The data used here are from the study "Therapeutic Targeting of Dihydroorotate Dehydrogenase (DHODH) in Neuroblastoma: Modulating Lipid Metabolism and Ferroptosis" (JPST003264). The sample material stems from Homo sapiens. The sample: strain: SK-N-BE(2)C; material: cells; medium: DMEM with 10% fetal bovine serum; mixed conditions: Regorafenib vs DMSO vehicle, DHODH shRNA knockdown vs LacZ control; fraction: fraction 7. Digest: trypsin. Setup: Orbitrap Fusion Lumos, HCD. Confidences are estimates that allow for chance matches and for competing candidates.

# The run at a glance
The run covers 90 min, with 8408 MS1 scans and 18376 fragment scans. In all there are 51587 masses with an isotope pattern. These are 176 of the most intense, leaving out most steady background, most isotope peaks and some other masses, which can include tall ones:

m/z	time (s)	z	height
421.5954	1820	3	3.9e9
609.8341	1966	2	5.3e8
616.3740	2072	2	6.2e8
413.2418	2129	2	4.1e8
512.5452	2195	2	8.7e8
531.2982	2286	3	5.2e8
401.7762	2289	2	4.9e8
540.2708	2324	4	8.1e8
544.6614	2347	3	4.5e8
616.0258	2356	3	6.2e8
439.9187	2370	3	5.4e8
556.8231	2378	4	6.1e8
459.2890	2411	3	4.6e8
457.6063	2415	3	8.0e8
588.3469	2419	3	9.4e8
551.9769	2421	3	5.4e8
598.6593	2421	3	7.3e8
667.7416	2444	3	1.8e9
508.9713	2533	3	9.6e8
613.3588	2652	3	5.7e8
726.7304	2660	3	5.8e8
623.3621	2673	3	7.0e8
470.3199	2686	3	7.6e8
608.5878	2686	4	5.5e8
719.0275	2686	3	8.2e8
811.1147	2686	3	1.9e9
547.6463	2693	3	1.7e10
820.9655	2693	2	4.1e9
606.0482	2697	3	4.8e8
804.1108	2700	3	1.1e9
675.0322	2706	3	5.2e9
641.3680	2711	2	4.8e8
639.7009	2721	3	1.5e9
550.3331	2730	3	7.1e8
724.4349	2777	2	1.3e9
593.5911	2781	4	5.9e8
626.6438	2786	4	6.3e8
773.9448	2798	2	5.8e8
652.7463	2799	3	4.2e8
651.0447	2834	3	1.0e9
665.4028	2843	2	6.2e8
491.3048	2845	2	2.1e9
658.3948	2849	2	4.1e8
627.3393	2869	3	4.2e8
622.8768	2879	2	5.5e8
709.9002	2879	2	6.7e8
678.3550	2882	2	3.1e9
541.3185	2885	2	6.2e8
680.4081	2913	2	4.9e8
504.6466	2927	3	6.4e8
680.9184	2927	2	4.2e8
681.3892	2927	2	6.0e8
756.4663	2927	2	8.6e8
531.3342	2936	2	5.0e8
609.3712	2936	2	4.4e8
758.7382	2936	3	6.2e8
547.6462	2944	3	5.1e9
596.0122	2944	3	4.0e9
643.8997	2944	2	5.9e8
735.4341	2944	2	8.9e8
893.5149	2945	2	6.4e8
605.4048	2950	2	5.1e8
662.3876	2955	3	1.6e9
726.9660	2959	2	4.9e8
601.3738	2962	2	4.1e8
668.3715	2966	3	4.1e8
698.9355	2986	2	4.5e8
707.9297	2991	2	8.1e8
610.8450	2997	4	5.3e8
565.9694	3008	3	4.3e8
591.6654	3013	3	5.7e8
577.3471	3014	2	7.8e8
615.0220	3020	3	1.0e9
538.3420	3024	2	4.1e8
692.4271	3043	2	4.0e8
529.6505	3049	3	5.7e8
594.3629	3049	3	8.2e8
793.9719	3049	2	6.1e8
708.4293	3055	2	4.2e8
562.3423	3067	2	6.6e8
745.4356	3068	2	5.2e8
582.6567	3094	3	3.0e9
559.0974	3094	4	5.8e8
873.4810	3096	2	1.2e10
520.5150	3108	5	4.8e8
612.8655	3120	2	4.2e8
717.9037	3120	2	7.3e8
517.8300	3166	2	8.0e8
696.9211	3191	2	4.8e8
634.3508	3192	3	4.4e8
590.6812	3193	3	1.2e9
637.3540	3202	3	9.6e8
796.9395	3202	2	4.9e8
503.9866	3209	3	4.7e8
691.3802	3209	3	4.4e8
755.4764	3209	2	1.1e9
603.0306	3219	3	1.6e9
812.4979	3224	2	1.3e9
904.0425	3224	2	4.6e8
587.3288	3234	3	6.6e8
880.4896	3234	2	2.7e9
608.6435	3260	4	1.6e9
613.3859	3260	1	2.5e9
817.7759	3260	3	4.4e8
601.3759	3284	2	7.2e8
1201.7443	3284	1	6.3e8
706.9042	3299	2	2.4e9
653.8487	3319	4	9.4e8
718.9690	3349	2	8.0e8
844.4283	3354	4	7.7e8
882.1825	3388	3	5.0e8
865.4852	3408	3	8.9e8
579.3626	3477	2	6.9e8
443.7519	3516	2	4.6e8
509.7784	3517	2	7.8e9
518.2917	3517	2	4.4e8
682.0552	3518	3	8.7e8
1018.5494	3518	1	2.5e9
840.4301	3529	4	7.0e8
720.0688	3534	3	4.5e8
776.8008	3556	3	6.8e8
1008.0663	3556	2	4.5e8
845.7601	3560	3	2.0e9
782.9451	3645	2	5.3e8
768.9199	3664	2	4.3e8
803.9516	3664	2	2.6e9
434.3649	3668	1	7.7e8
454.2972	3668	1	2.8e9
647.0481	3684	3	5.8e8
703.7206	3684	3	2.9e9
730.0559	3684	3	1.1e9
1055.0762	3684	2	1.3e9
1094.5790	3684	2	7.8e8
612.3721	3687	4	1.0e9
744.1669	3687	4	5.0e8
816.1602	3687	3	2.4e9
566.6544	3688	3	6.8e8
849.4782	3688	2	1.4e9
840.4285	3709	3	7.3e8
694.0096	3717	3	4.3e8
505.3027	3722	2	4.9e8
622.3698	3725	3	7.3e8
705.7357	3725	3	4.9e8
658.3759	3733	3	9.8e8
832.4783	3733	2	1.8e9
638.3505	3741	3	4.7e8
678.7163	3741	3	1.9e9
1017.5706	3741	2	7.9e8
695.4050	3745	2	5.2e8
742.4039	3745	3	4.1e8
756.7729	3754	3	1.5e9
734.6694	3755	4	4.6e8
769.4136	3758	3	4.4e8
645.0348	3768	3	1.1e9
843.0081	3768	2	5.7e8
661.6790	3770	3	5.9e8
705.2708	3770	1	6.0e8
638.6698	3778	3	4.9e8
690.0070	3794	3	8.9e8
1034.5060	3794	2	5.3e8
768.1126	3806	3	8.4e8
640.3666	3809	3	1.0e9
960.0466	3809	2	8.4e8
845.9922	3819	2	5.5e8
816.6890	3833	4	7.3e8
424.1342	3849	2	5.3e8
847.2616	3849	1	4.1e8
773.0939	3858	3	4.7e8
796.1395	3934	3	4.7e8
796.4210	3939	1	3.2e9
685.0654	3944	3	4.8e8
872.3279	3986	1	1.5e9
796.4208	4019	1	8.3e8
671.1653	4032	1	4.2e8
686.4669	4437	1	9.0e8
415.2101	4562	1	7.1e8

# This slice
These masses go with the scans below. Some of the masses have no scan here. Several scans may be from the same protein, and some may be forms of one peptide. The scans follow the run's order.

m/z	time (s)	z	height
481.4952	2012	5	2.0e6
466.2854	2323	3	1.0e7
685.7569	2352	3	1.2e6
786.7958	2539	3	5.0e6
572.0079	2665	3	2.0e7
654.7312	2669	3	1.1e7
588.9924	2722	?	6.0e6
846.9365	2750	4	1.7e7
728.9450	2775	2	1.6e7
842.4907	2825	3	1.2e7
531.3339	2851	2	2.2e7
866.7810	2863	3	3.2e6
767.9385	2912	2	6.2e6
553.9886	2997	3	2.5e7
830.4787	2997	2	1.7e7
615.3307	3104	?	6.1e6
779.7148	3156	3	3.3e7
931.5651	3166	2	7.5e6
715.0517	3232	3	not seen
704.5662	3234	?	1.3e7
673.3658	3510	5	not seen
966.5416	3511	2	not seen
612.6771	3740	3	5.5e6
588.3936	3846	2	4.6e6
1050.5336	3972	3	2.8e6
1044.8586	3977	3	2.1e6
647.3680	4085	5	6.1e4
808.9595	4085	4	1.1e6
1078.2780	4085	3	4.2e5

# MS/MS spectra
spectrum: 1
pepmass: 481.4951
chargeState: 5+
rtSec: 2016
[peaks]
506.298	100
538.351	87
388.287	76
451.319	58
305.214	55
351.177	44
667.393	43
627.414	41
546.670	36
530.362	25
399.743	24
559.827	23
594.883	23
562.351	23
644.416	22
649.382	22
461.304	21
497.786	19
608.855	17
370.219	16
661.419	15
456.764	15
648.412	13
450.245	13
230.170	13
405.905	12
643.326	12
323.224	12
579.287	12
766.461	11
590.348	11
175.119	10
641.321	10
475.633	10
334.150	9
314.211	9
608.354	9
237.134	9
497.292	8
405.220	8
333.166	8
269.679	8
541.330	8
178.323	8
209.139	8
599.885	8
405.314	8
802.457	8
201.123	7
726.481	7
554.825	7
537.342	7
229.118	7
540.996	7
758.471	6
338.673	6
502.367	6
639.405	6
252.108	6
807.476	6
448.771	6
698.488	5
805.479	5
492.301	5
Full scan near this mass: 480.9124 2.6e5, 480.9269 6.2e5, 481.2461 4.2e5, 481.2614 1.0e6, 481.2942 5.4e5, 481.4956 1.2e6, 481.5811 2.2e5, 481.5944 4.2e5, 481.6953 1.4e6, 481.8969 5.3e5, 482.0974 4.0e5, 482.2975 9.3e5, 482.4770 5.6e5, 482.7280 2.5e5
Rank 1: VNHVEK(+304.21)PPK(+304.21)VESK(+304.21)
Certainty: firm, 99%
Also possible: -
Protein: Microtubule-associated protein 1B (MAP1B, P46821)
Labelled peaks: int(VE-CO) (201.123) | int(HV-CO) (209.139) | int(VE) (229.118) | int(HV) (237.134) | int(NH) (252.108) | y2++ (269.679) | intact tag (305.214) | b3-H2O (333.166) | b3-NH3 (334.150) | b3 (351.177) | b7+++ (370.219) | b4 (450.245) | y1 (451.319) | b6-H2O++ (497.292) | b6-NH3++ (497.786) | int(K(+304.21)P-CO) (502.367) | b6++ (506.298) | int(K(+304.21)P) (530.362) | y2 (538.351) | b9+++ (546.670) | b7++ (554.825) | int(EK(+304.21)) (562.351) | b5 (579.287) | y5++ (599.885) | int(K(+304.21)PP) (627.414) | y6-H2O++ (639.405) | y6++ (648.412) | y3-H2O (649.382) | int(VEK(+304.21)) (661.419) | y3 (667.393) | int(PPK(+304.21)V) (726.481) | int(VEK(+304.21)P) (758.471) | y4 (766.461)

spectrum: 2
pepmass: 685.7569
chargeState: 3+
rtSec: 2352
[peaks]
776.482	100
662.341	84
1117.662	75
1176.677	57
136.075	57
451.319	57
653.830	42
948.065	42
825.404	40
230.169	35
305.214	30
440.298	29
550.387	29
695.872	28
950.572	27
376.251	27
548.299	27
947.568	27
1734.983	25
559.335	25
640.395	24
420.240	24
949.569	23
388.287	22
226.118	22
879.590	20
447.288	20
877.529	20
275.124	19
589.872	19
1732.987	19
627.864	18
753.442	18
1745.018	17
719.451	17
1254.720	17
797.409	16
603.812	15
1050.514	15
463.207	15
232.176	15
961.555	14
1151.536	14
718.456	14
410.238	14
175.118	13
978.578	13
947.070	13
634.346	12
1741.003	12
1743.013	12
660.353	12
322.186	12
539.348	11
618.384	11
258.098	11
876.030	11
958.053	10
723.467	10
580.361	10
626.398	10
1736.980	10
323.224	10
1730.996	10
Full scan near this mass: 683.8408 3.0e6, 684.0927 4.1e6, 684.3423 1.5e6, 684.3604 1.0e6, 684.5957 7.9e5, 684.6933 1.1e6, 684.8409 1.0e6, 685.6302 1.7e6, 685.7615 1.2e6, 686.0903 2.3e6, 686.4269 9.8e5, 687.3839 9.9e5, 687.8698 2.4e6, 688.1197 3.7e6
Rank 1: (+304.21)-AAK(+304.21)PTTTPEVK(+304.21)
Certainty: firm, 99%
Also possible: -
Protein: Microtubule-associated protein 1B (MAP1B, P46821)
Labelled peaks: intact tag (305.214) | b1 (376.251) | b3++ (440.298) | b2 (447.288) | y1 (451.319) | b5++ (539.348) | y2 (550.387) | b6++ (589.872) | b7++ (640.395) | b9++ (753.442) | y4 (776.482) | y5 (877.529) | b3 (879.590) | y6-NH3 (961.555) | y6 (978.578) | y8 (1176.677)

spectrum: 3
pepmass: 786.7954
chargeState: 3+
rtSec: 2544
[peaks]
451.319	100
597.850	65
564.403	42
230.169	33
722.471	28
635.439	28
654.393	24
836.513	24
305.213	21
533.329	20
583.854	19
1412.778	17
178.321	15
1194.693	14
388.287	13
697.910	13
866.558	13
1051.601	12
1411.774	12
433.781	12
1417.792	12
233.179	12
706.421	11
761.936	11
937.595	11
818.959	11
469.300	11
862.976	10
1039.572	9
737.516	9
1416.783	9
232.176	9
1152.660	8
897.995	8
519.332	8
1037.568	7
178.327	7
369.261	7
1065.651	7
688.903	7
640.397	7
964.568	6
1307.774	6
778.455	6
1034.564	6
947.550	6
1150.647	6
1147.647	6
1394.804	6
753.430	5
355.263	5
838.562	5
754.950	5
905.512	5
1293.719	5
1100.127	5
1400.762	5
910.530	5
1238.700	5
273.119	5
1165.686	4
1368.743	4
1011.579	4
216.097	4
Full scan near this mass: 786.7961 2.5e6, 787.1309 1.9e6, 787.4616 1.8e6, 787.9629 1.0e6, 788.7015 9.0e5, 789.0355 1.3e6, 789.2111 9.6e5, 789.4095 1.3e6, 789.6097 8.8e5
Rank 1: (+304.21)-K(+304.21)EAQELSQNSAIK(+304.21)
Certainty: firm, 99%
Also possible: -
Protein: Nucleolar RNA helicase 2 (DDX21, Q9NR30)
Labelled peaks: int(SQ) (216.097) | int(NSA) (273.119) | intact tag (305.213) | b1++ (369.261) | b2++ (433.781) | y1 (451.319) | b3++ (469.300) | b4++ (533.329) | y2 (564.403) | b5++ (597.850) | y3 (635.439) | b6++ (654.393) | b7-H2O++ (688.903) | b7++ (697.910) | y4 (722.471) | b1 (737.516) | b8-NH3++ (753.430) | b8++ (761.936) | b9++ (818.959) | y5 (836.513) | a2 (838.562) | b2 (866.558) | b11++ (897.995) | b3 (937.595) | y6-NH3 (947.550) | y6 (964.568) | y7 (1051.601) | b4 (1065.651) | b5 (1194.693) | y9 (1293.719) | b6 (1307.774) | b7 (1394.804)

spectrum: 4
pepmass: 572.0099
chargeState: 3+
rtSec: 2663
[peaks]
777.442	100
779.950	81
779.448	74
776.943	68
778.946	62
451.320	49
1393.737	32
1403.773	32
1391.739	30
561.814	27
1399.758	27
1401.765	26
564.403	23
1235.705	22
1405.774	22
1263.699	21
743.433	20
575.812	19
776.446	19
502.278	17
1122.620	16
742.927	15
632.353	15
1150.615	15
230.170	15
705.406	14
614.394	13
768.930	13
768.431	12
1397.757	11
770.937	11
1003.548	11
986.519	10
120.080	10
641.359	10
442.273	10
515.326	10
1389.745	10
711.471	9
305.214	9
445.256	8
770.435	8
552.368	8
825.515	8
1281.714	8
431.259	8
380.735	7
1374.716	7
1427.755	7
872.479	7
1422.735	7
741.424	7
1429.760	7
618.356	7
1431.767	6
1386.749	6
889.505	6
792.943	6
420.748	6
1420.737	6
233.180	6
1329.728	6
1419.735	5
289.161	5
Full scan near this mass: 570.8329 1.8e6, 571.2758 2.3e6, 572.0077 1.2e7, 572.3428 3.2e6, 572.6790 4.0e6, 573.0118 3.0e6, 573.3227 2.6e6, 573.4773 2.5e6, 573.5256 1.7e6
Rank 1: (+304.21)-ARVEENFLK(+304.21)
Certainty: firm, 99%
Also possible: -
Protein: PAT complex subunit CCDC47 (CCDC47, Q96A33)
Labelled peaks: imm F (120.080) | intact tag (305.214) | b4++ (380.735) | b5++ (445.256) | y1 (451.320) | b6++ (502.278) | b2-NH3 (515.326) | y2 (564.403) | b7++ (575.812) | b3-NH3 (614.394) | b8++ (632.353) | y3 (711.471) | b4-NH3 (743.433) | y4 (825.515) | b5-NH3 (872.479) | b5 (889.505) | b6-NH3 (986.519) | b6 (1003.548) | a7 (1122.620) | b7 (1150.615) | a8 (1235.705) | b8 (1263.699)

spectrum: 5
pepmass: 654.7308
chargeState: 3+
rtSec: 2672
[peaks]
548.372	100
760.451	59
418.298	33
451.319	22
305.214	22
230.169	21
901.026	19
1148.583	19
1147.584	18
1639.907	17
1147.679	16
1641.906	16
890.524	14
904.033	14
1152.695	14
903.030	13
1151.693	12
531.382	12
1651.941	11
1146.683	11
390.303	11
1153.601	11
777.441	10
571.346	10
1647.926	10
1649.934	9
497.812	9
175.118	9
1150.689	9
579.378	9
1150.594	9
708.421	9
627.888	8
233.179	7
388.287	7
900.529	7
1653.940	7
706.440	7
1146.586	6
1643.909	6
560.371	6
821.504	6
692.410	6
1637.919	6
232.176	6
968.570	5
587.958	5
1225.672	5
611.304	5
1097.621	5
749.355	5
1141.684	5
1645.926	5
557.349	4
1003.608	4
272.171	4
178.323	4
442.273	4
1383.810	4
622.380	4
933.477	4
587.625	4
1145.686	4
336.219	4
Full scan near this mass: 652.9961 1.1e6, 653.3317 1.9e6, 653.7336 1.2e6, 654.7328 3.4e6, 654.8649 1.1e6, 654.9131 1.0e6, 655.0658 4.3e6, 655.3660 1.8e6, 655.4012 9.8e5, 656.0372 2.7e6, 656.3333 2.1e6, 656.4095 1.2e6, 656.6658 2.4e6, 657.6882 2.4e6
Rank 1: (+304.21)-K(+304.21)QEFLEQK(+304.21)
Certainty: good, 90%
Also possible: -
Protein: Charged multivesicular body protein 4a (CHMP4A, Q9BY43)
Labelled peaks: intact tag (305.214) | y1 (451.319) | b3++ (497.812) | b4++ (571.346) | y2 (579.378) | b5++ (627.888) | b6++ (692.410) | y3 (708.421) | y4 (821.504) | y5 (968.570) | y6 (1097.621) | b4 (1141.684) | y7 (1225.672) | b6 (1383.810)

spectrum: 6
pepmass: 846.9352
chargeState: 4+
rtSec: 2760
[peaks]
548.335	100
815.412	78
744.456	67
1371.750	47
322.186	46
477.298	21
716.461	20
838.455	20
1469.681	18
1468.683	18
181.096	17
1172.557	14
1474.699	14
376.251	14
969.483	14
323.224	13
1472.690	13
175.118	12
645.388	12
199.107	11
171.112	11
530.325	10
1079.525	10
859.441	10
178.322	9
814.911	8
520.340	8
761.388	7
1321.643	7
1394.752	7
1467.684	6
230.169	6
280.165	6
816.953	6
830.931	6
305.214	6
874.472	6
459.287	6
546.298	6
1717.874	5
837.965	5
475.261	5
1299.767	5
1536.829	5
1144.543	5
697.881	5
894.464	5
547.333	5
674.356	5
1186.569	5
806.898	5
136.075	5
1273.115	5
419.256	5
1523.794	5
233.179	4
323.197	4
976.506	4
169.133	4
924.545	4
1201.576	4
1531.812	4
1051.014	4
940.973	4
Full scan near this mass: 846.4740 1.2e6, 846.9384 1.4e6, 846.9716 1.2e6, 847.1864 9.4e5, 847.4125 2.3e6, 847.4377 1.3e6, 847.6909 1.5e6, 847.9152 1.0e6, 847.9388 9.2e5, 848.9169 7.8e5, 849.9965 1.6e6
Rank 1: no confident match

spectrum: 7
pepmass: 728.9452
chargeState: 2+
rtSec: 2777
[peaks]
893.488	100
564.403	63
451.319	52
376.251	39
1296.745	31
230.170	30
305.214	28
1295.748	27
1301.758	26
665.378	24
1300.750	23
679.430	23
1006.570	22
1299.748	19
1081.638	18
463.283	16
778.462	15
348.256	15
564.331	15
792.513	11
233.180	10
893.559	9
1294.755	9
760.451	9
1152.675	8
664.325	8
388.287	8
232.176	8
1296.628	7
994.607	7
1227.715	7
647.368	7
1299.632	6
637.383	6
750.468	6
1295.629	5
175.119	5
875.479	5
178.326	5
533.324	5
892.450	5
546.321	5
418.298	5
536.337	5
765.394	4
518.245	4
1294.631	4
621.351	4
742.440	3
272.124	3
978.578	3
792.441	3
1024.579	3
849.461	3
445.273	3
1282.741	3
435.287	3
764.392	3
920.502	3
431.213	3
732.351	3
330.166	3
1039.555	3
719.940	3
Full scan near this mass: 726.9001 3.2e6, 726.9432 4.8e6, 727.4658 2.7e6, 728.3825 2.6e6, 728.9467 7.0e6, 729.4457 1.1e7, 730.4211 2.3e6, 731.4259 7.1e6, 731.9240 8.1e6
Rank 1: (+304.21)-ASTTLDIK(+304.21)
Certainty: firm, 99%
Also possible: -
Protein: Microtubule-associated protein 1B (MAP1B, P46821)
Labelled peaks: intact tag (305.214) | int(TLD) (330.166) | a1 (348.256) | b1 (376.251) | int(TTLD) (431.213) | a2 (435.287) | b2-H2O (445.273) | y1 (451.319) | b2 (463.283) | a3 (536.337) | b3-H2O (546.321) | b3 (564.331) | y2 (564.403) | a4 (637.383) | b4-H2O (647.368) | b4 (665.378) | y3 (679.430) | precursor-H2O++ (719.940) | a5 (750.468) | b5-H2O (760.451) | b5 (778.462) | y4 (792.513) | b6-H2O (875.479) | b6 (893.488) | y5 (893.559) | a7 (978.578) | y6 (994.607) | b7 (1006.570) | y7 (1081.638)

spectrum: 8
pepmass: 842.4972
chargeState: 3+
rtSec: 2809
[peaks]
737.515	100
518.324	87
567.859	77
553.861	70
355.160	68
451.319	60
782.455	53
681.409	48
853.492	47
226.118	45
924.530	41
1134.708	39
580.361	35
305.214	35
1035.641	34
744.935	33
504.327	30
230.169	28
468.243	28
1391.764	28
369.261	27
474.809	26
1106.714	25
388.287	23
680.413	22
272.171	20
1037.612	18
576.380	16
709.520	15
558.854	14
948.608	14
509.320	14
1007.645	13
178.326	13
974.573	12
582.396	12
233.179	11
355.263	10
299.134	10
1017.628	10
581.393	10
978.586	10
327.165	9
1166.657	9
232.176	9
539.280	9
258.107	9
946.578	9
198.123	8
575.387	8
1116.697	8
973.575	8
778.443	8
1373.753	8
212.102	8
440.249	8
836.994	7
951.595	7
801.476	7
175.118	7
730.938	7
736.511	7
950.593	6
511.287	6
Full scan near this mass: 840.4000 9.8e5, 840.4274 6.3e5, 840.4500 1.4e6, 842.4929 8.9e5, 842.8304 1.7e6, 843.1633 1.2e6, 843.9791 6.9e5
Rank 1: (+304.21)-K(+304.21)PNSVPQELAATTEK(+304.21)
Certainty: firm, 99%
Also possible: -
Protein: LIM and calponin homology domains-containing protein 1 (LIMCH1, Q9UPQ0)
Labelled peaks: int(PQ-CO) (198.123) | int(PN) (212.102) | int(PQ) (226.118) | int(QE) (258.107) | int(PNS) (299.134) | intact tag (305.214) | int(PQE) (355.160) | b1++ (369.261) | y1 (451.319) | int(PQEL) (468.243) | b3++ (474.809) | b4-H2O++ (509.320) | b4++ (518.324) | int(PQELA) (539.280) | b5-H2O++ (558.854) | b5++ (567.859) | y2 (580.361) | b7++ (680.413) | y3 (681.409) | a1 (709.520) | b1 (737.515) | b8++ (744.935) | y4 (782.455) | b9++ (801.476) | b10++ (836.994) | y5 (853.492) | y6 (924.530) | b3 (948.608) | a4 (1007.645) | b4-H2O (1017.628) | b4 (1035.641) | y7 (1037.612) | a5 (1106.714) | b5-H2O (1116.697) | b5 (1134.708) | y8 (1166.657) | y10-H2O (1373.753) | y10 (1391.764)

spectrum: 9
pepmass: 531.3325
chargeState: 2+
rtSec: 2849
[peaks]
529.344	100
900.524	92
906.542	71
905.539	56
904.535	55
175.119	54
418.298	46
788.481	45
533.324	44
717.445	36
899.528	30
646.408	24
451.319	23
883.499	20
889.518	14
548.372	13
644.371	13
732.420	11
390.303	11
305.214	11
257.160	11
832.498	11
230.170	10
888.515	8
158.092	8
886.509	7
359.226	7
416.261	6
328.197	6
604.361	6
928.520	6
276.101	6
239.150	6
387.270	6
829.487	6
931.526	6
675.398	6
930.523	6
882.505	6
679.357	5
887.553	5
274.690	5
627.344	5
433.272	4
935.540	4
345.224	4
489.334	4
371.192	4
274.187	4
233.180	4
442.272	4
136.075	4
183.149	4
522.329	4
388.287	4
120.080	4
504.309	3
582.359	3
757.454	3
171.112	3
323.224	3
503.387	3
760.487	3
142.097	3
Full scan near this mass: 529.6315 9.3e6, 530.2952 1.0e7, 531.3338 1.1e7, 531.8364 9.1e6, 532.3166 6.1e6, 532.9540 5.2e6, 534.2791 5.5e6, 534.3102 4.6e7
Rank 1: (+304.21)-LDIAAVR
Certainty: firm, 99%
Also possible: -
Protein: DNA mismatch repair protein Msh2 (MSH2, P43246)
Labelled peaks: y1-NH3 (158.092) | int(AV) (171.112) | y1 (175.119) | y2-NH3 (257.160) | y2 (274.187) | intact tag (305.214) | y3-NH3 (328.197) | y3 (345.224) | int(DIAA) (371.192) | a1 (390.303) | y4 (416.261) | b1 (418.298) | precursor-H2O++ (522.329) | y5 (529.344) | b2 (533.324) | y6-NH3 (627.344) | y6 (644.371) | b3 (646.408) | b4 (717.445) | a5 (760.487) | b5 (788.481) | b6 (887.553)

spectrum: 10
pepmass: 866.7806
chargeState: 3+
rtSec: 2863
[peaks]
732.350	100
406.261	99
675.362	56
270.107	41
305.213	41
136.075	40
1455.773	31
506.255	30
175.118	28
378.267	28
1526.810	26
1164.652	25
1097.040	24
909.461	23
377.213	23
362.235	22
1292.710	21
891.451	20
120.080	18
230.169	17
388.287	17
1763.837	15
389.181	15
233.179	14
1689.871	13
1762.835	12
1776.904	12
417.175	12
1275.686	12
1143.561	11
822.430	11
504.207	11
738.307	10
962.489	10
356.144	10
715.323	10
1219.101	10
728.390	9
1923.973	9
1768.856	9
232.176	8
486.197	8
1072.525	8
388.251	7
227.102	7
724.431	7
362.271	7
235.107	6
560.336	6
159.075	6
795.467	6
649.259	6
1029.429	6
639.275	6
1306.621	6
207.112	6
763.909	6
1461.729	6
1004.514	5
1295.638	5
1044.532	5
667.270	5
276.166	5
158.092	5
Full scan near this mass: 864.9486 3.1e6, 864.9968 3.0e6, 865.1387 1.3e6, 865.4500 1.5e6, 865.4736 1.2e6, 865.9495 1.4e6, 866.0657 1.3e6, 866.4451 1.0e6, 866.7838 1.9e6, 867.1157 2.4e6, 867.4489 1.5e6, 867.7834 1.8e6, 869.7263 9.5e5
Rank 1: (+304.21)-TPGDFSYAYQK(+304.21)PEETTR
Certainty: firm, 99%
Also possible: -
Protein: Microtubule-associated protein 1B (MAP1B, P46821)
Labelled peaks: imm F (120.080) | imm Y (136.075) | y1-NH3 (158.092) | y1 (175.118) | int(FS-CO) (207.112) | int(PE) (227.102) | int(FS) (235.107) | int(PGD) (270.107) | y2 (276.166) | intact tag (305.213) | int(PEE) (356.144) | y3 (377.213) | a1 (378.267) | b1 (406.261) | int(PGDF) (417.175) | int(PGDFS) (504.207) | y4 (506.255) | b3 (560.336) | int(PGDFSY) (667.270) | b4 (675.362) | y6-NH3 (715.323) | int(YQK(+304.21)) (724.431) | y9++ (728.390) | y6 (732.350) | y10++ (763.909) | int(AYQK(+304.21)) (795.467) | b5 (822.430) | b6-H2O (891.451) | b6 (909.461) | y13++ (962.489) | a7 (1044.532) | b7 (1072.525) | y16++ (1097.040) | b8 (1143.561) | y7 (1164.652) | y8-NH3 (1275.686) | y8 (1292.710) | b9 (1306.621) | y9 (1455.773) | y10 (1526.810) | y11 (1689.871) | y12 (1776.904) | y13 (1923.973)

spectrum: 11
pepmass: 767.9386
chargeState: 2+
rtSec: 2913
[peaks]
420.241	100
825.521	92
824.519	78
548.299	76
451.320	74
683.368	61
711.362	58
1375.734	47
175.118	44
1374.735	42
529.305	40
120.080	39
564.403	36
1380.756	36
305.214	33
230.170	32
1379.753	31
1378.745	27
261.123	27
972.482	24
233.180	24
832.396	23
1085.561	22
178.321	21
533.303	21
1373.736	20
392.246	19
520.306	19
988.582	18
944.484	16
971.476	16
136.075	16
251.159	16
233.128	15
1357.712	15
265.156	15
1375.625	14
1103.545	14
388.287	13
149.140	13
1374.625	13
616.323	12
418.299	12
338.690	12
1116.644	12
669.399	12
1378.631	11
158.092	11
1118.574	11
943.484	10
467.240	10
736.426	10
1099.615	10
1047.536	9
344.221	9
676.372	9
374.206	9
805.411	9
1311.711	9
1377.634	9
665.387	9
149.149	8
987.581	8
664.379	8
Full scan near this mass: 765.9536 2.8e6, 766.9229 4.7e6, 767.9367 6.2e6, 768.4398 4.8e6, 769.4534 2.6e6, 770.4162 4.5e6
Rank 1: (+304.21)-DQYPYLK(+304.21)
Certainty: good, 95%
Also possible: -
Protein: Perilipin-2 (PLIN2, Q99541)
Labelled peaks: imm Y (136.075) | intact tag (305.214) | int(PYL) (374.206) | a1 (392.246) | b1 (420.241) | y1 (451.320) | a2 (520.306) | b2 (548.299) | y2 (564.403) | a3 (683.368) | b3 (711.362) | y4 (824.519) | a5 (943.484) | b5 (971.476) | y5 (987.581)

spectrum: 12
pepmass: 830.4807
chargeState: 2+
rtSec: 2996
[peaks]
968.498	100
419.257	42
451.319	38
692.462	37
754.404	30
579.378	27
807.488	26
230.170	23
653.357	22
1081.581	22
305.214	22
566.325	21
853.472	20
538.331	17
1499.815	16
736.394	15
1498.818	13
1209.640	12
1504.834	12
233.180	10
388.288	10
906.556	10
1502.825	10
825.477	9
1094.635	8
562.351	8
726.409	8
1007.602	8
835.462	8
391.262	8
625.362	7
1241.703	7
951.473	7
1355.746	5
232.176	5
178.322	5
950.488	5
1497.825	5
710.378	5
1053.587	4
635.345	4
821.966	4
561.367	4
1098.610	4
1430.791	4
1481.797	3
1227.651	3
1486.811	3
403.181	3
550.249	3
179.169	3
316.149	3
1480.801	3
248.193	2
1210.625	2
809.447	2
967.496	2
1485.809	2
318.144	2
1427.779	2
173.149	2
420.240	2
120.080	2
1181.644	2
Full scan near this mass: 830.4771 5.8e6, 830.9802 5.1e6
Rank 1: (+304.21)-NFSTVDIQK(+304.21)
Certainty: firm, 99%
Also possible: -
Protein: DNA mismatch repair protein Msh2 (MSH2, P43246)
Labelled peaks: imm F (120.080) | intact tag (305.214) | int(TVD) (316.149) | a1 (391.262) | int(STVD) (403.181) | b1 (419.257) | y1 (451.319) | a2 (538.331) | y2-H2O (561.367) | y2-NH3 (562.351) | b2 (566.325) | y2 (579.378) | a3 (625.362) | b3-H2O (635.345) | b3 (653.357) | y3 (692.462) | a4 (726.409) | b4-H2O (736.394) | b4 (754.404) | y4 (807.488) | precursor-NH3++ (821.966) | a5 (825.477) | b5-H2O (835.462) | b5 (853.472) | y5 (906.556) | b6-H2O (950.488) | b6-NH3 (951.473) | b6 (968.498) | y6 (1007.602) | a7 (1053.587) | b7 (1081.581) | y7 (1094.635) | a8 (1181.644) | b8 (1209.640) | y8 (1241.703)

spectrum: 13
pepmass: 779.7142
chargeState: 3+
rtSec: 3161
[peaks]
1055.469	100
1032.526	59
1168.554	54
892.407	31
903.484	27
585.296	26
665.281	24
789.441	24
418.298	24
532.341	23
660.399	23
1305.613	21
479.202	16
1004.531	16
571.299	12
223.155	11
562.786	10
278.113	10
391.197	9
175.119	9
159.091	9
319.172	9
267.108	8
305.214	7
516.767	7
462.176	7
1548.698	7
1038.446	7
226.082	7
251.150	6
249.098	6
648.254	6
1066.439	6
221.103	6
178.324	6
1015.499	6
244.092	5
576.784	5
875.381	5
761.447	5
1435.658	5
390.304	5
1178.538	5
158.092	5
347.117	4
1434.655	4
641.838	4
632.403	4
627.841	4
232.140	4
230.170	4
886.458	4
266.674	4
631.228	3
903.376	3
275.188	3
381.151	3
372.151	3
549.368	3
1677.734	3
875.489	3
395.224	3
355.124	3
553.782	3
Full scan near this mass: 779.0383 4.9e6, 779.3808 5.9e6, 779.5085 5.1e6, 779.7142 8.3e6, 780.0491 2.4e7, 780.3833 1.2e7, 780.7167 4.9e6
Rank 1: (+304.21)-LNQENEHIYNLWC(+57.02)SGR
Certainty: firm, 99%
Also possible: -
Protein: PAT complex subunit CCDC47 (CCDC47, Q96A33)
Labelled peaks: y1-NH3 (158.092) | imm W (159.091) | y1 (175.119) | int(HI-CO) (223.155) | int(EN-H2O) (226.082) | y2 (232.140) | int(EN) (244.092) | int(EH-H2O) (249.098) | int(HI) (251.150) | int(EH) (267.108) | int(YN) (278.113) | intact tag (305.214) | y3 (319.172) | int(WC(+57.02)) (347.117) | int(NQE) (372.151) | int(NEH) (381.151) | a1 (390.304) | int(IYN) (391.197) | b1 (418.298) | y4-NH3 (462.176) | y4 (479.202) | b2 (532.341) | b7-NH3++ (576.784) | b7++ (585.296) | a3 (632.403) | b8++ (641.838) | y5-NH3 (648.254) | b3 (660.399) | y5 (665.281) | a4 (761.447) | b4 (789.441) | y7-NH3 (875.381) | a5 (875.489) | b5-NH3 (886.458) | y7 (892.407) | b5 (903.484) | a6 (1004.531) | b6-NH3 (1015.499) | b6 (1032.526) | y8-NH3 (1038.446) | y8 (1055.469) | y9 (1168.554) | y10 (1305.613) | y11 (1434.655) | y11 isotope (1435.658) | y12 (1548.698) | y13 (1677.734)

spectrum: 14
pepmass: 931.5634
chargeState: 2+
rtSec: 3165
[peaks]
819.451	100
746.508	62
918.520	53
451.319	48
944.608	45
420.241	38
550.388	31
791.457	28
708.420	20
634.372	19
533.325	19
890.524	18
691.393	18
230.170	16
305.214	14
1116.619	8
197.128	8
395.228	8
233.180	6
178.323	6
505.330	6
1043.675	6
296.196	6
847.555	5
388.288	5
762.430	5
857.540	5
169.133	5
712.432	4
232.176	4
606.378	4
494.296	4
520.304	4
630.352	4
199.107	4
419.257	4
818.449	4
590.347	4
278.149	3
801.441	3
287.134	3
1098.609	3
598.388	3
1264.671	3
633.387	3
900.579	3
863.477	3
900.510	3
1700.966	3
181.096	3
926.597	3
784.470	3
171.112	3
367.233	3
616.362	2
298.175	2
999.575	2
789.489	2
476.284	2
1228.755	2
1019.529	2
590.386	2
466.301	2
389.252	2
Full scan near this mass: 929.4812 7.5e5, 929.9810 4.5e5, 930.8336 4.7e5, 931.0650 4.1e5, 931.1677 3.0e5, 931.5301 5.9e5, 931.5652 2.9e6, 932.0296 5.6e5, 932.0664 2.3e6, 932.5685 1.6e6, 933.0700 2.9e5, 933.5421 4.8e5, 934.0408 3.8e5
Rank 1: (+304.21)-DLTGQVPTPVVK(+304.21)
Certainty: firm, 99%
Also possible: -
Protein: Microtubule-associated protein 1B (MAP1B, P46821)
Labelled peaks: int(VP-CO) (169.133) | int(PT-CO) (171.112) | int(PT-H2O) (181.096) | int(VP) (197.128) | int(PT) (199.107) | int(TGQ) (287.134) | int(PVV) (296.196) | int(VPT) (298.175) | intact tag (305.214) | int(VPTP) (395.228) | b1 (420.241) | y1 (451.319) | int(PTPVV) (494.296) | a2 (505.330) | b2 (533.325) | y2 (550.388) | a3 (606.378) | b3-H2O (616.362) | b3 (634.372) | b4 (691.393) | y4 (746.508) | a5 (791.457) | b5-H2O (801.441) | b5 (819.451) | y5 (847.555) | a6 (890.524) | b6-H2O (900.510) | b6 (918.520) | y6-H2O (926.597) | y6 (944.608) | y7 (1043.675) | b8-H2O (1098.609) | b8 (1116.619) | y9 (1228.755)

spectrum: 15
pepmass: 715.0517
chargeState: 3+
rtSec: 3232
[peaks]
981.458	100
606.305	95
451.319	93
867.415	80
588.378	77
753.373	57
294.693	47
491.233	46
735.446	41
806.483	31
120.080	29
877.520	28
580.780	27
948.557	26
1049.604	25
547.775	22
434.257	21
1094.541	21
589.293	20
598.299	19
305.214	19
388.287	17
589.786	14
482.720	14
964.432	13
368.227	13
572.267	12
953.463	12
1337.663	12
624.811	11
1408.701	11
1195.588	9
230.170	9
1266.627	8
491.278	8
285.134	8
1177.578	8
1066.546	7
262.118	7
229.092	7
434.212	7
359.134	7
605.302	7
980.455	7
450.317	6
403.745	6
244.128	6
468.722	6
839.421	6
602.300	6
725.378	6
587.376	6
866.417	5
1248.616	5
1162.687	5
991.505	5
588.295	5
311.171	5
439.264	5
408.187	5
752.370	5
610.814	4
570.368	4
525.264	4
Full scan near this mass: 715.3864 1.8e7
Rank 1: (+304.21)-EGDFNNLTAAAFHK(+304.21)
Certainty: firm, 99%
Also possible: -
Protein: Periodic tryptophan protein 2 homolog (PWP2, Q15269)
Labelled peaks: imm F (120.080) | int(NN) (229.092) | int(TAA) (244.128) | int(FN) (262.118) | int(FH) (285.134) | y2++ (294.693) | intact tag (305.214) | y3++ (368.227) | y4++ (403.745) | b1 (434.257) | y5++ (439.264) | y1 (451.319) | b2 (491.278) | y2-H2O (570.368) | b3-H2O (588.295) | y2 (588.378) | b3 (606.305) | a4 (725.378) | y3 (735.446) | b4 (753.373) | y4 (806.483) | a5 (839.421) | b5 (867.415) | y5 (877.520) | y6 (948.557) | a6 (953.463) | b6-NH3 (964.432) | b6 (981.458) | y7 (1049.604) | a7 (1066.546) | b7 (1094.541) | y8 (1162.687) | b8-H2O (1177.578) | b8 (1195.588) | b9-H2O (1248.616) | b9 (1266.627) | b10 (1337.663) | b11 (1408.701)

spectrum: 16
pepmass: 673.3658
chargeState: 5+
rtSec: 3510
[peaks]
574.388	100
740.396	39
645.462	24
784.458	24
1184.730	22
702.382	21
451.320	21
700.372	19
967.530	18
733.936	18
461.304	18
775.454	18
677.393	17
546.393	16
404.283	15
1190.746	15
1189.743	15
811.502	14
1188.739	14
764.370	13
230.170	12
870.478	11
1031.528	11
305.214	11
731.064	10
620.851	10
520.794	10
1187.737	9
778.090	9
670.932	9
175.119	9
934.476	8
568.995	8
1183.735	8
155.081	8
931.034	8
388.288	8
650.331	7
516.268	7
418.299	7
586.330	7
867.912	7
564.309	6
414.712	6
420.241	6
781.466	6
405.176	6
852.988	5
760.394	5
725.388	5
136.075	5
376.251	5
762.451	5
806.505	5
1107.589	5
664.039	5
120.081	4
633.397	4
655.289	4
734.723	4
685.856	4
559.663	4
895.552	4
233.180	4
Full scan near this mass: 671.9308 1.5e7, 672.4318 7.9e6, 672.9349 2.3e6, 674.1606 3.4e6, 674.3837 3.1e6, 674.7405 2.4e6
Rank 1: (+304.21)-HLDRVDSILLTHIGDDNLPGINSM(+15.99)LQR
Certainty: good, 90%
Also possible: -
Protein: Microtubule-associated protein 1B (MAP1B, P46821)
Labelled peaks: y1 (175.119) | intact tag (305.214) | y9++ (516.268) | b6++ (520.794) | b7++ (564.309) | b12+++ (568.995) | y5-CH4SO (586.330) | b8++ (620.851) | y5 (650.331) | b15+++ (664.039) | b9++ (677.393) | y6-CH4SO (700.372) | b16+++ (702.382) | b10++ (733.936) | b17+++ (740.396) | y6 (764.370) | b11-H2O++ (775.454) | b18+++ (778.090) | b11++ (784.458) | b12++ (852.988) | y8-CH4SO (870.478) | y8 (934.476) | y9-CH4SO (967.530) | y9 (1031.528)

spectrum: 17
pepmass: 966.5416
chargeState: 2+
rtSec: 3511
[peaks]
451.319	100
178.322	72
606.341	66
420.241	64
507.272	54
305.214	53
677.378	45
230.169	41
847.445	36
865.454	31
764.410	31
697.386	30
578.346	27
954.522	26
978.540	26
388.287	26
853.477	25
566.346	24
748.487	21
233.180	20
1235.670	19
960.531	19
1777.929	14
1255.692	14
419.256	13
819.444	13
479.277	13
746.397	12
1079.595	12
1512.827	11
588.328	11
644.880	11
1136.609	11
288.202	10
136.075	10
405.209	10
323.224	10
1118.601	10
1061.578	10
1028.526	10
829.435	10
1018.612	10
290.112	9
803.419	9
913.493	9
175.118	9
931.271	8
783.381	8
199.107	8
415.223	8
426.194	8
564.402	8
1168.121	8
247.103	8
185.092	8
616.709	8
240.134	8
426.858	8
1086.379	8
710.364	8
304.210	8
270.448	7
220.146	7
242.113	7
Rank 1: (+304.21)-DSVASTITGVMDK(+304.21)
Certainty: good, 90%
Also possible: -
Protein: Perilipin-2 (PLIN2, Q99541)
Labelled peaks: intact tag (305.214) | b1 (420.241) | y1 (451.319) | a2 (479.277) | b2 (507.272) | y2 (566.346) | a3 (578.346) | b3-H2O (588.328) | b3 (606.341) | b4 (677.378) | y3 (697.386) | b5-H2O (746.397) | b5 (764.410) | b6-H2O (847.445) | y5 (853.477) | b6 (865.454) | y6 (954.522) | b7-H2O (960.531) | b7 (978.540) | b8-H2O (1061.578) | b8 (1079.595) | b9-H2O (1118.601) | b9 (1136.609) | b10 (1235.670) | y9 (1255.692) | y12 (1512.827)

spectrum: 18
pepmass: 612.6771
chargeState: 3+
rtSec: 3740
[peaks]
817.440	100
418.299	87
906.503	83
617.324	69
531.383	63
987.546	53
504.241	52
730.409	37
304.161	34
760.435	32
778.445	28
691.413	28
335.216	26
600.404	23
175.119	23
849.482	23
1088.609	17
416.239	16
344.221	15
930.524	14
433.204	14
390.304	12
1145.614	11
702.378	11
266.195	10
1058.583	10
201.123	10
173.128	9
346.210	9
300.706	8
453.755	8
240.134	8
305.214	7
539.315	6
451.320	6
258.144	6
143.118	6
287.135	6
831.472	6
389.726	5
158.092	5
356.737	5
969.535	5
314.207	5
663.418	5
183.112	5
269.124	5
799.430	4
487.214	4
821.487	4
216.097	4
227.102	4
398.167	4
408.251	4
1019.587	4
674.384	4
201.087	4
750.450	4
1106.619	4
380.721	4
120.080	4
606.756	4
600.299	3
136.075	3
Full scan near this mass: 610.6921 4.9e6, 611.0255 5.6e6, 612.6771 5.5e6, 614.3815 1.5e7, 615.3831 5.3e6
Rank 1: (+304.21)-IIC(+57.02)SAGLSLLAEER
Certainty: firm, 99%
Also possible: -
Protein: N-terminal Xaa-Pro-Lys N-methyltransferase 1 (NTMT1, Q9BV86)
Labelled peaks: y1-NH3 (158.092) | int(LS-CO) (173.128) | y1 (175.119) | int(LS-H2O) (183.112) | int(AE) (201.087) | int(LS) (201.123) | int(SAG) (216.097) | int(GLS-H2O) (240.134) | int(GLS) (258.144) | y2-NH3 (287.135) | y2 (304.161) | intact tag (305.214) | int(LSL) (314.207) | a1 (390.304) | b1 (418.299) | y3 (433.204) | y4-NH3 (487.214) | y4 (504.241) | b2 (531.383) | y5-NH3 (600.299) | y5 (617.324) | a3 (663.418) | b3 (691.413) | y6 (730.409) | a4 (750.450) | b4-H2O (760.435) | b4 (778.445) | y7-H2O (799.430) | y7 (817.440) | a5 (821.487) | b5-H2O (831.472) | b5 (849.482) | b6 (906.503) | y8 (930.524) | y9-H2O (969.535) | y9 (987.546) | b7 (1019.587) | y10 (1058.583) | b8-H2O (1088.609) | b8 (1106.619) | y11 (1145.614)

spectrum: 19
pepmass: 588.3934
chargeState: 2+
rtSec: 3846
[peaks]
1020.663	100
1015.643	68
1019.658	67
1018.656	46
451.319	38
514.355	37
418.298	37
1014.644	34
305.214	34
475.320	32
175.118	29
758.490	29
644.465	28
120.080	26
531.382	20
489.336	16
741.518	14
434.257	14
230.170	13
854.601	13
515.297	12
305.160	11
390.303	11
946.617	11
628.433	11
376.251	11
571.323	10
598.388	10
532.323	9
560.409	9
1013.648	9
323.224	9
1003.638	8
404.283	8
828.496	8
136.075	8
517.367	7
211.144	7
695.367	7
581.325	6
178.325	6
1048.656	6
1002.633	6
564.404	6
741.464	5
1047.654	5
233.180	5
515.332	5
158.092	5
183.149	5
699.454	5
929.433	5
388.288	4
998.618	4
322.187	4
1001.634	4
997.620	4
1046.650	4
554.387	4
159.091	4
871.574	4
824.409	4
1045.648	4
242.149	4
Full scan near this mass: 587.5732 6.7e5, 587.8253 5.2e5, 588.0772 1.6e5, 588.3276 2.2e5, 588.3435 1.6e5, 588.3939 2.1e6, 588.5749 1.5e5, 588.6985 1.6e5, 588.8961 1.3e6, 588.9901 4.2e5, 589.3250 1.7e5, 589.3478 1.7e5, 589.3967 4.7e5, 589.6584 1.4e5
Rank 1: (+304.21)-LLLPLFR
Certainty: good, 85%
Also possible: (+304.21)-ILLPLFR [speculative, 10%]
Protein: N-terminal Xaa-Pro-Lys N-methyltransferase 1 (NTMT1, Q9BV86) (or a close relative)
Labelled peaks under the best match: imm F (120.080) | y1-NH3 (158.092) | y1 (175.118) | y2-NH3 (305.160) | intact tag (305.214) | y2 (322.187) | a1 (390.303) | b1 (418.298) | y4-NH3 (515.297) | b2 (531.382) | y4 (532.323) | b3 (644.465) | y6-NH3 (741.464) | b4 (741.518) | y6 (758.490) | b5 (854.601)

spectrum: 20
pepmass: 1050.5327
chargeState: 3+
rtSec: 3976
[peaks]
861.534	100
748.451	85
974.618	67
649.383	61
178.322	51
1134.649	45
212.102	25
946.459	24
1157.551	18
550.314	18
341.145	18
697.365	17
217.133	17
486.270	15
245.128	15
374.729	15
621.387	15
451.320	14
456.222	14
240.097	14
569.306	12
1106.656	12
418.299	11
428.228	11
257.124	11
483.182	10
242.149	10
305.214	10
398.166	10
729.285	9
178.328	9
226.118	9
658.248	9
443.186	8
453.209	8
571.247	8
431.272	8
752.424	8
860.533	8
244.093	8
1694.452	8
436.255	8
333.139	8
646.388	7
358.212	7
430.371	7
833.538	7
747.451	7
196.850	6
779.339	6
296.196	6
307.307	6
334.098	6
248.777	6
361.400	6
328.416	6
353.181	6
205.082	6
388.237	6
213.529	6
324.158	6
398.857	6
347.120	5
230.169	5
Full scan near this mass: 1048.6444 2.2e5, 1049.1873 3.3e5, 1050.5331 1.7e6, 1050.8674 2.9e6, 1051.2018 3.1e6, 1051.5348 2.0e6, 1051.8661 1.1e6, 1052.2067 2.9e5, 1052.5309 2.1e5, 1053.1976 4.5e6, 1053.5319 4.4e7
Rank 1: (+304.21)-GTSVVLIC(+57.02)PQDGM(+15.99)EAIPNPFIQQQDA as its M+1 isotope
Certainty: good, 85%
Also possible: -
Protein: U6 snRNA-associated Sm-like protein LSm7 (LSM7, Q9UK45)
Labelled peaks: y2 (205.082) | int(PN) (212.102) | int(PF-CO) (217.133) | int(PQ) (226.118) | int(IQ) (242.149) | int(QD) (244.093) | int(PF) (245.128) | int(QQ) (257.124) | intact tag (305.214) | y3 (333.139) | int(PQD) (341.145) | int(PFI) (358.212) | int(PQDG) (398.166) | y4-H2O (443.186) | int(PNPF) (456.222) | int(VLIC(+57.02)) (486.270) | b3 (550.314) | int(PNPFI) (569.306) | y5-H2O (571.247) | a4 (621.387) | b4 (649.383) | int(PNPFIQ) (697.365) | b5 (748.451) | a6 (833.538) | b6 (861.534) | y8 (946.459) | b7 (974.618) | a8 (1106.656) | b8 (1134.649) | y10 (1157.551)

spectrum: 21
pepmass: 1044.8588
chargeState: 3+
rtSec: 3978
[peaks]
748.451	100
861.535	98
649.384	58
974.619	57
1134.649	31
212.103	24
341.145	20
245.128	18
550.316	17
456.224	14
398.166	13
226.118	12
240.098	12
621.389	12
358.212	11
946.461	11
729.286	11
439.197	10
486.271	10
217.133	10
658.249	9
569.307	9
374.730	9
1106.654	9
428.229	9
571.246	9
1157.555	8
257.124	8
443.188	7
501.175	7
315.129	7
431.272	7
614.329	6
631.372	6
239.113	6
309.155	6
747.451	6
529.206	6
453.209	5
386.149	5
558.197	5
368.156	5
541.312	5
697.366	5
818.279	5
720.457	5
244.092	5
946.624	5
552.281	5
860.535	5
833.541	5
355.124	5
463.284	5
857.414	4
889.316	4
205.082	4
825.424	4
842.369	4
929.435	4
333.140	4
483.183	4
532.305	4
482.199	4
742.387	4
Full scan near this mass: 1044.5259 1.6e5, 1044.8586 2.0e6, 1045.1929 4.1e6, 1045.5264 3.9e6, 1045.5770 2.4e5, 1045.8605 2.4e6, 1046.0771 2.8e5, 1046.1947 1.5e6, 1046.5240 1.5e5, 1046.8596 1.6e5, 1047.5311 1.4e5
Rank 1: (+304.21)-GTSVVLIC(+57.02)PQDGMEAIPNPFIQQQDA
Certainty: good, 90%
Also possible: -
Protein: U6 snRNA-associated Sm-like protein LSm7 (LSM7, Q9UK45)
Labelled peaks: y2 (205.082) | int(PN) (212.103) | int(PF-CO) (217.133) | int(PQ) (226.118) | int(QD) (244.092) | int(PF) (245.128) | int(QQ) (257.124) | int(PNP) (309.155) | y3-H2O (315.129) | y3 (333.140) | int(PQD) (341.145) | int(PFI) (358.212) | int(C(+57.02)PQ) (386.149) | int(PQDG) (398.166) | y4-H2O (443.188) | int(PNPF) (456.224) | b2 (463.284) | int(VLIC(+57.02)) (486.271) | int(C(+57.02)PQD) (501.175) | int(PQDGM) (529.206) | b3-H2O (532.305) | b3 (550.316) | int(PNPFI) (569.307) | y5-H2O (571.246) | int(PFIQQ) (614.329) | a4 (621.389) | b4-H2O (631.372) | b4 (649.384) | int(PQDGME) (658.249) | int(PNPFIQ) (697.366) | a5 (720.457) | int(PFIQQQ) (742.387) | b5 (748.451) | a6 (833.541) | b6 (861.535) | y8-NH3 (929.435) | y8 (946.461) | a7 (946.624) | b7 (974.619) | a8 (1106.654) | b8 (1134.649) | y10 (1157.555)

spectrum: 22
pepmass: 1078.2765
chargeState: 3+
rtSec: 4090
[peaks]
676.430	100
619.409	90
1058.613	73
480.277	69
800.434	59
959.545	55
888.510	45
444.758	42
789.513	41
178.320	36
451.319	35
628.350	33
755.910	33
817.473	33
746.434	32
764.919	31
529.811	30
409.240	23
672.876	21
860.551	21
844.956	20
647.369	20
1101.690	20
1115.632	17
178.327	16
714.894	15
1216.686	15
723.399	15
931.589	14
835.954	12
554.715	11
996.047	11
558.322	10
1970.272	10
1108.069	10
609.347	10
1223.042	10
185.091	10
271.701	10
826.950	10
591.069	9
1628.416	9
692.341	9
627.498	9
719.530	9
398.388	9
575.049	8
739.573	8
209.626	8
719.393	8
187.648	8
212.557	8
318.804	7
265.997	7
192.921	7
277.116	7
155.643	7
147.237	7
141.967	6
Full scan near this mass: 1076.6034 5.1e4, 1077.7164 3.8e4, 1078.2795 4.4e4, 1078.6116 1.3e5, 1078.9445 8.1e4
Rank 1: (+304.21)-AAEAVAAAVGTGATTAAVMAAAGIAAIGPAK(+304.21)
Certainty: firm, 99%
Also possible: -
Protein: Microtubule-associated protein 1B (MAP1B, P46821)
Labelled peaks: y1 (451.319) | b3-H2O (558.322) | y3 (619.409) | b4 (647.369) | y4 (676.430) | b5 (746.434) | y5 (789.513) | b6 (817.473) | y6 (860.551) | b7 (888.510) | y7 (931.589) | b8 (959.545) | b9 (1058.613) | y9 (1101.690) | b10 (1115.632) | b11 (1216.686)

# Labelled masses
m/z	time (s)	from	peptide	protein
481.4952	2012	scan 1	VNHVEK(+304.21)PPK(+304.21)VESK(+304.21)	MAP1B
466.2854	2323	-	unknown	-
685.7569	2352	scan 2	(+304.21)-AAK(+304.21)PTTTPEVK(+304.21)	MAP1B
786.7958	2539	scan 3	(+304.21)-K(+304.21)EAQELSQNSAIK(+304.21)	DDX21
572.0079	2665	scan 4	(+304.21)-ARVEENFLK(+304.21)	CCDC47
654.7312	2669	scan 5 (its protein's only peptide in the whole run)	(+304.21)-K(+304.21)QEFLEQK(+304.21)	CHMP4A (rests on one peptide)
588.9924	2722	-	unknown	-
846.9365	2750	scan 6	unknown	-
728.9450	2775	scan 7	(+304.21)-ASTTLDIK(+304.21)	MAP1B
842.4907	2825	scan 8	(+304.21)-K(+304.21)PNSVPQELAATTEK(+304.21)	LIMCH1
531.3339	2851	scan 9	(+304.21)-LDIAAVR	MSH2
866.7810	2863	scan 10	(+304.21)-TPGDFSYAYQK(+304.21)PEETTR	MAP1B
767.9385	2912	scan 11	(+304.21)-DQYPYLK(+304.21)	PLIN2
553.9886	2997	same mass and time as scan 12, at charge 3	(+304.21)-NFSTVDIQK(+304.21)	MSH2
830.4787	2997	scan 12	(+304.21)-NFSTVDIQK(+304.21)	MSH2
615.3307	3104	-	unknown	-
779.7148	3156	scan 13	(+304.21)-LNQENEHIYNLWC(+57.02)SGR	CCDC47
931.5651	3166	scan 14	(+304.21)-DLTGQVPTPVVK(+304.21)	MAP1B
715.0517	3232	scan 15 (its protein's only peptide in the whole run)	(+304.21)-EGDFNNLTAAAFHK(+304.21)	PWP2 (rests on one peptide)
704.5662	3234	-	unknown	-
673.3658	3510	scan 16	(+304.21)-HLDRVDSILLTHIGDDNLPGINSM(+15.99)LQR	MAP1B
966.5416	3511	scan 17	(+304.21)-DSVASTITGVMDK(+304.21)	PLIN2
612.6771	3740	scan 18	(+304.21)-IIC(+57.02)SAGLSLLAEER	NTMT1
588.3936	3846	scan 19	(+304.21)-LLLPLFR	NTMT1 (or a close relative)
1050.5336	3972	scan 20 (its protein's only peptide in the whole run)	(+304.21)-GTSVVLIC(+57.02)PQDGM(+15.99)EAIPNPFIQQQDA as its M+1 isotope	LSM7 (rests on one peptide)
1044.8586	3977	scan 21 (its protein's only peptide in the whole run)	(+304.21)-GTSVVLIC(+57.02)PQDGMEAIPNPFIQQQDA	LSM7 (rests on one peptide)
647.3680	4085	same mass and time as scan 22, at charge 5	(+304.21)-AAEAVAAAVGTGATTAAVMAAAGIAAIGPAK(+304.21)	MAP1B
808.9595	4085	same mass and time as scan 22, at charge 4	(+304.21)-AAEAVAAAVGTGATTAAVMAAAGIAAIGPAK(+304.21)	MAP1B
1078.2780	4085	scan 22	(+304.21)-AAEAVAAAVGTGATTAAVMAAAGIAAIGPAK(+304.21)	MAP1B

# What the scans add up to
- Scans 1, 2, 7, 10, 14, 16 and 22: 7 peptides of Microtubule-associated protein 1B (MAP1B, P46821). These scans cover residues 300-326, 520-531, 571-583, 791-821, 1233-1240, 1864-1880 and 2299-2309 of its 2468 residues.
- Scans 4 and 13: 2 peptides of PAT complex subunit CCDC47 (CCDC47, Q96A33). These scans cover residues 197-212 and 411-419 of its 483 residues.
- Scans 9 and 12: 2 peptides of DNA mismatch repair protein Msh2 (MSH2, P43246). These scans cover residues 302-308 and 538-546 of its 934 residues.
- Scans 11 and 17: 2 peptides of Perilipin-2 (PLIN2, Q99541). These scans cover residues 38-44 and 128-140 of its 437 residues.
- Scans 18 and 19: 2 peptides of N-terminal Xaa-Pro-Lys N-methyltransferase 1 (NTMT1, Q9BV86). These scans cover residues 79-85 and 193-206 of its 223 residues. 1 of the peptides could also come from a close relative.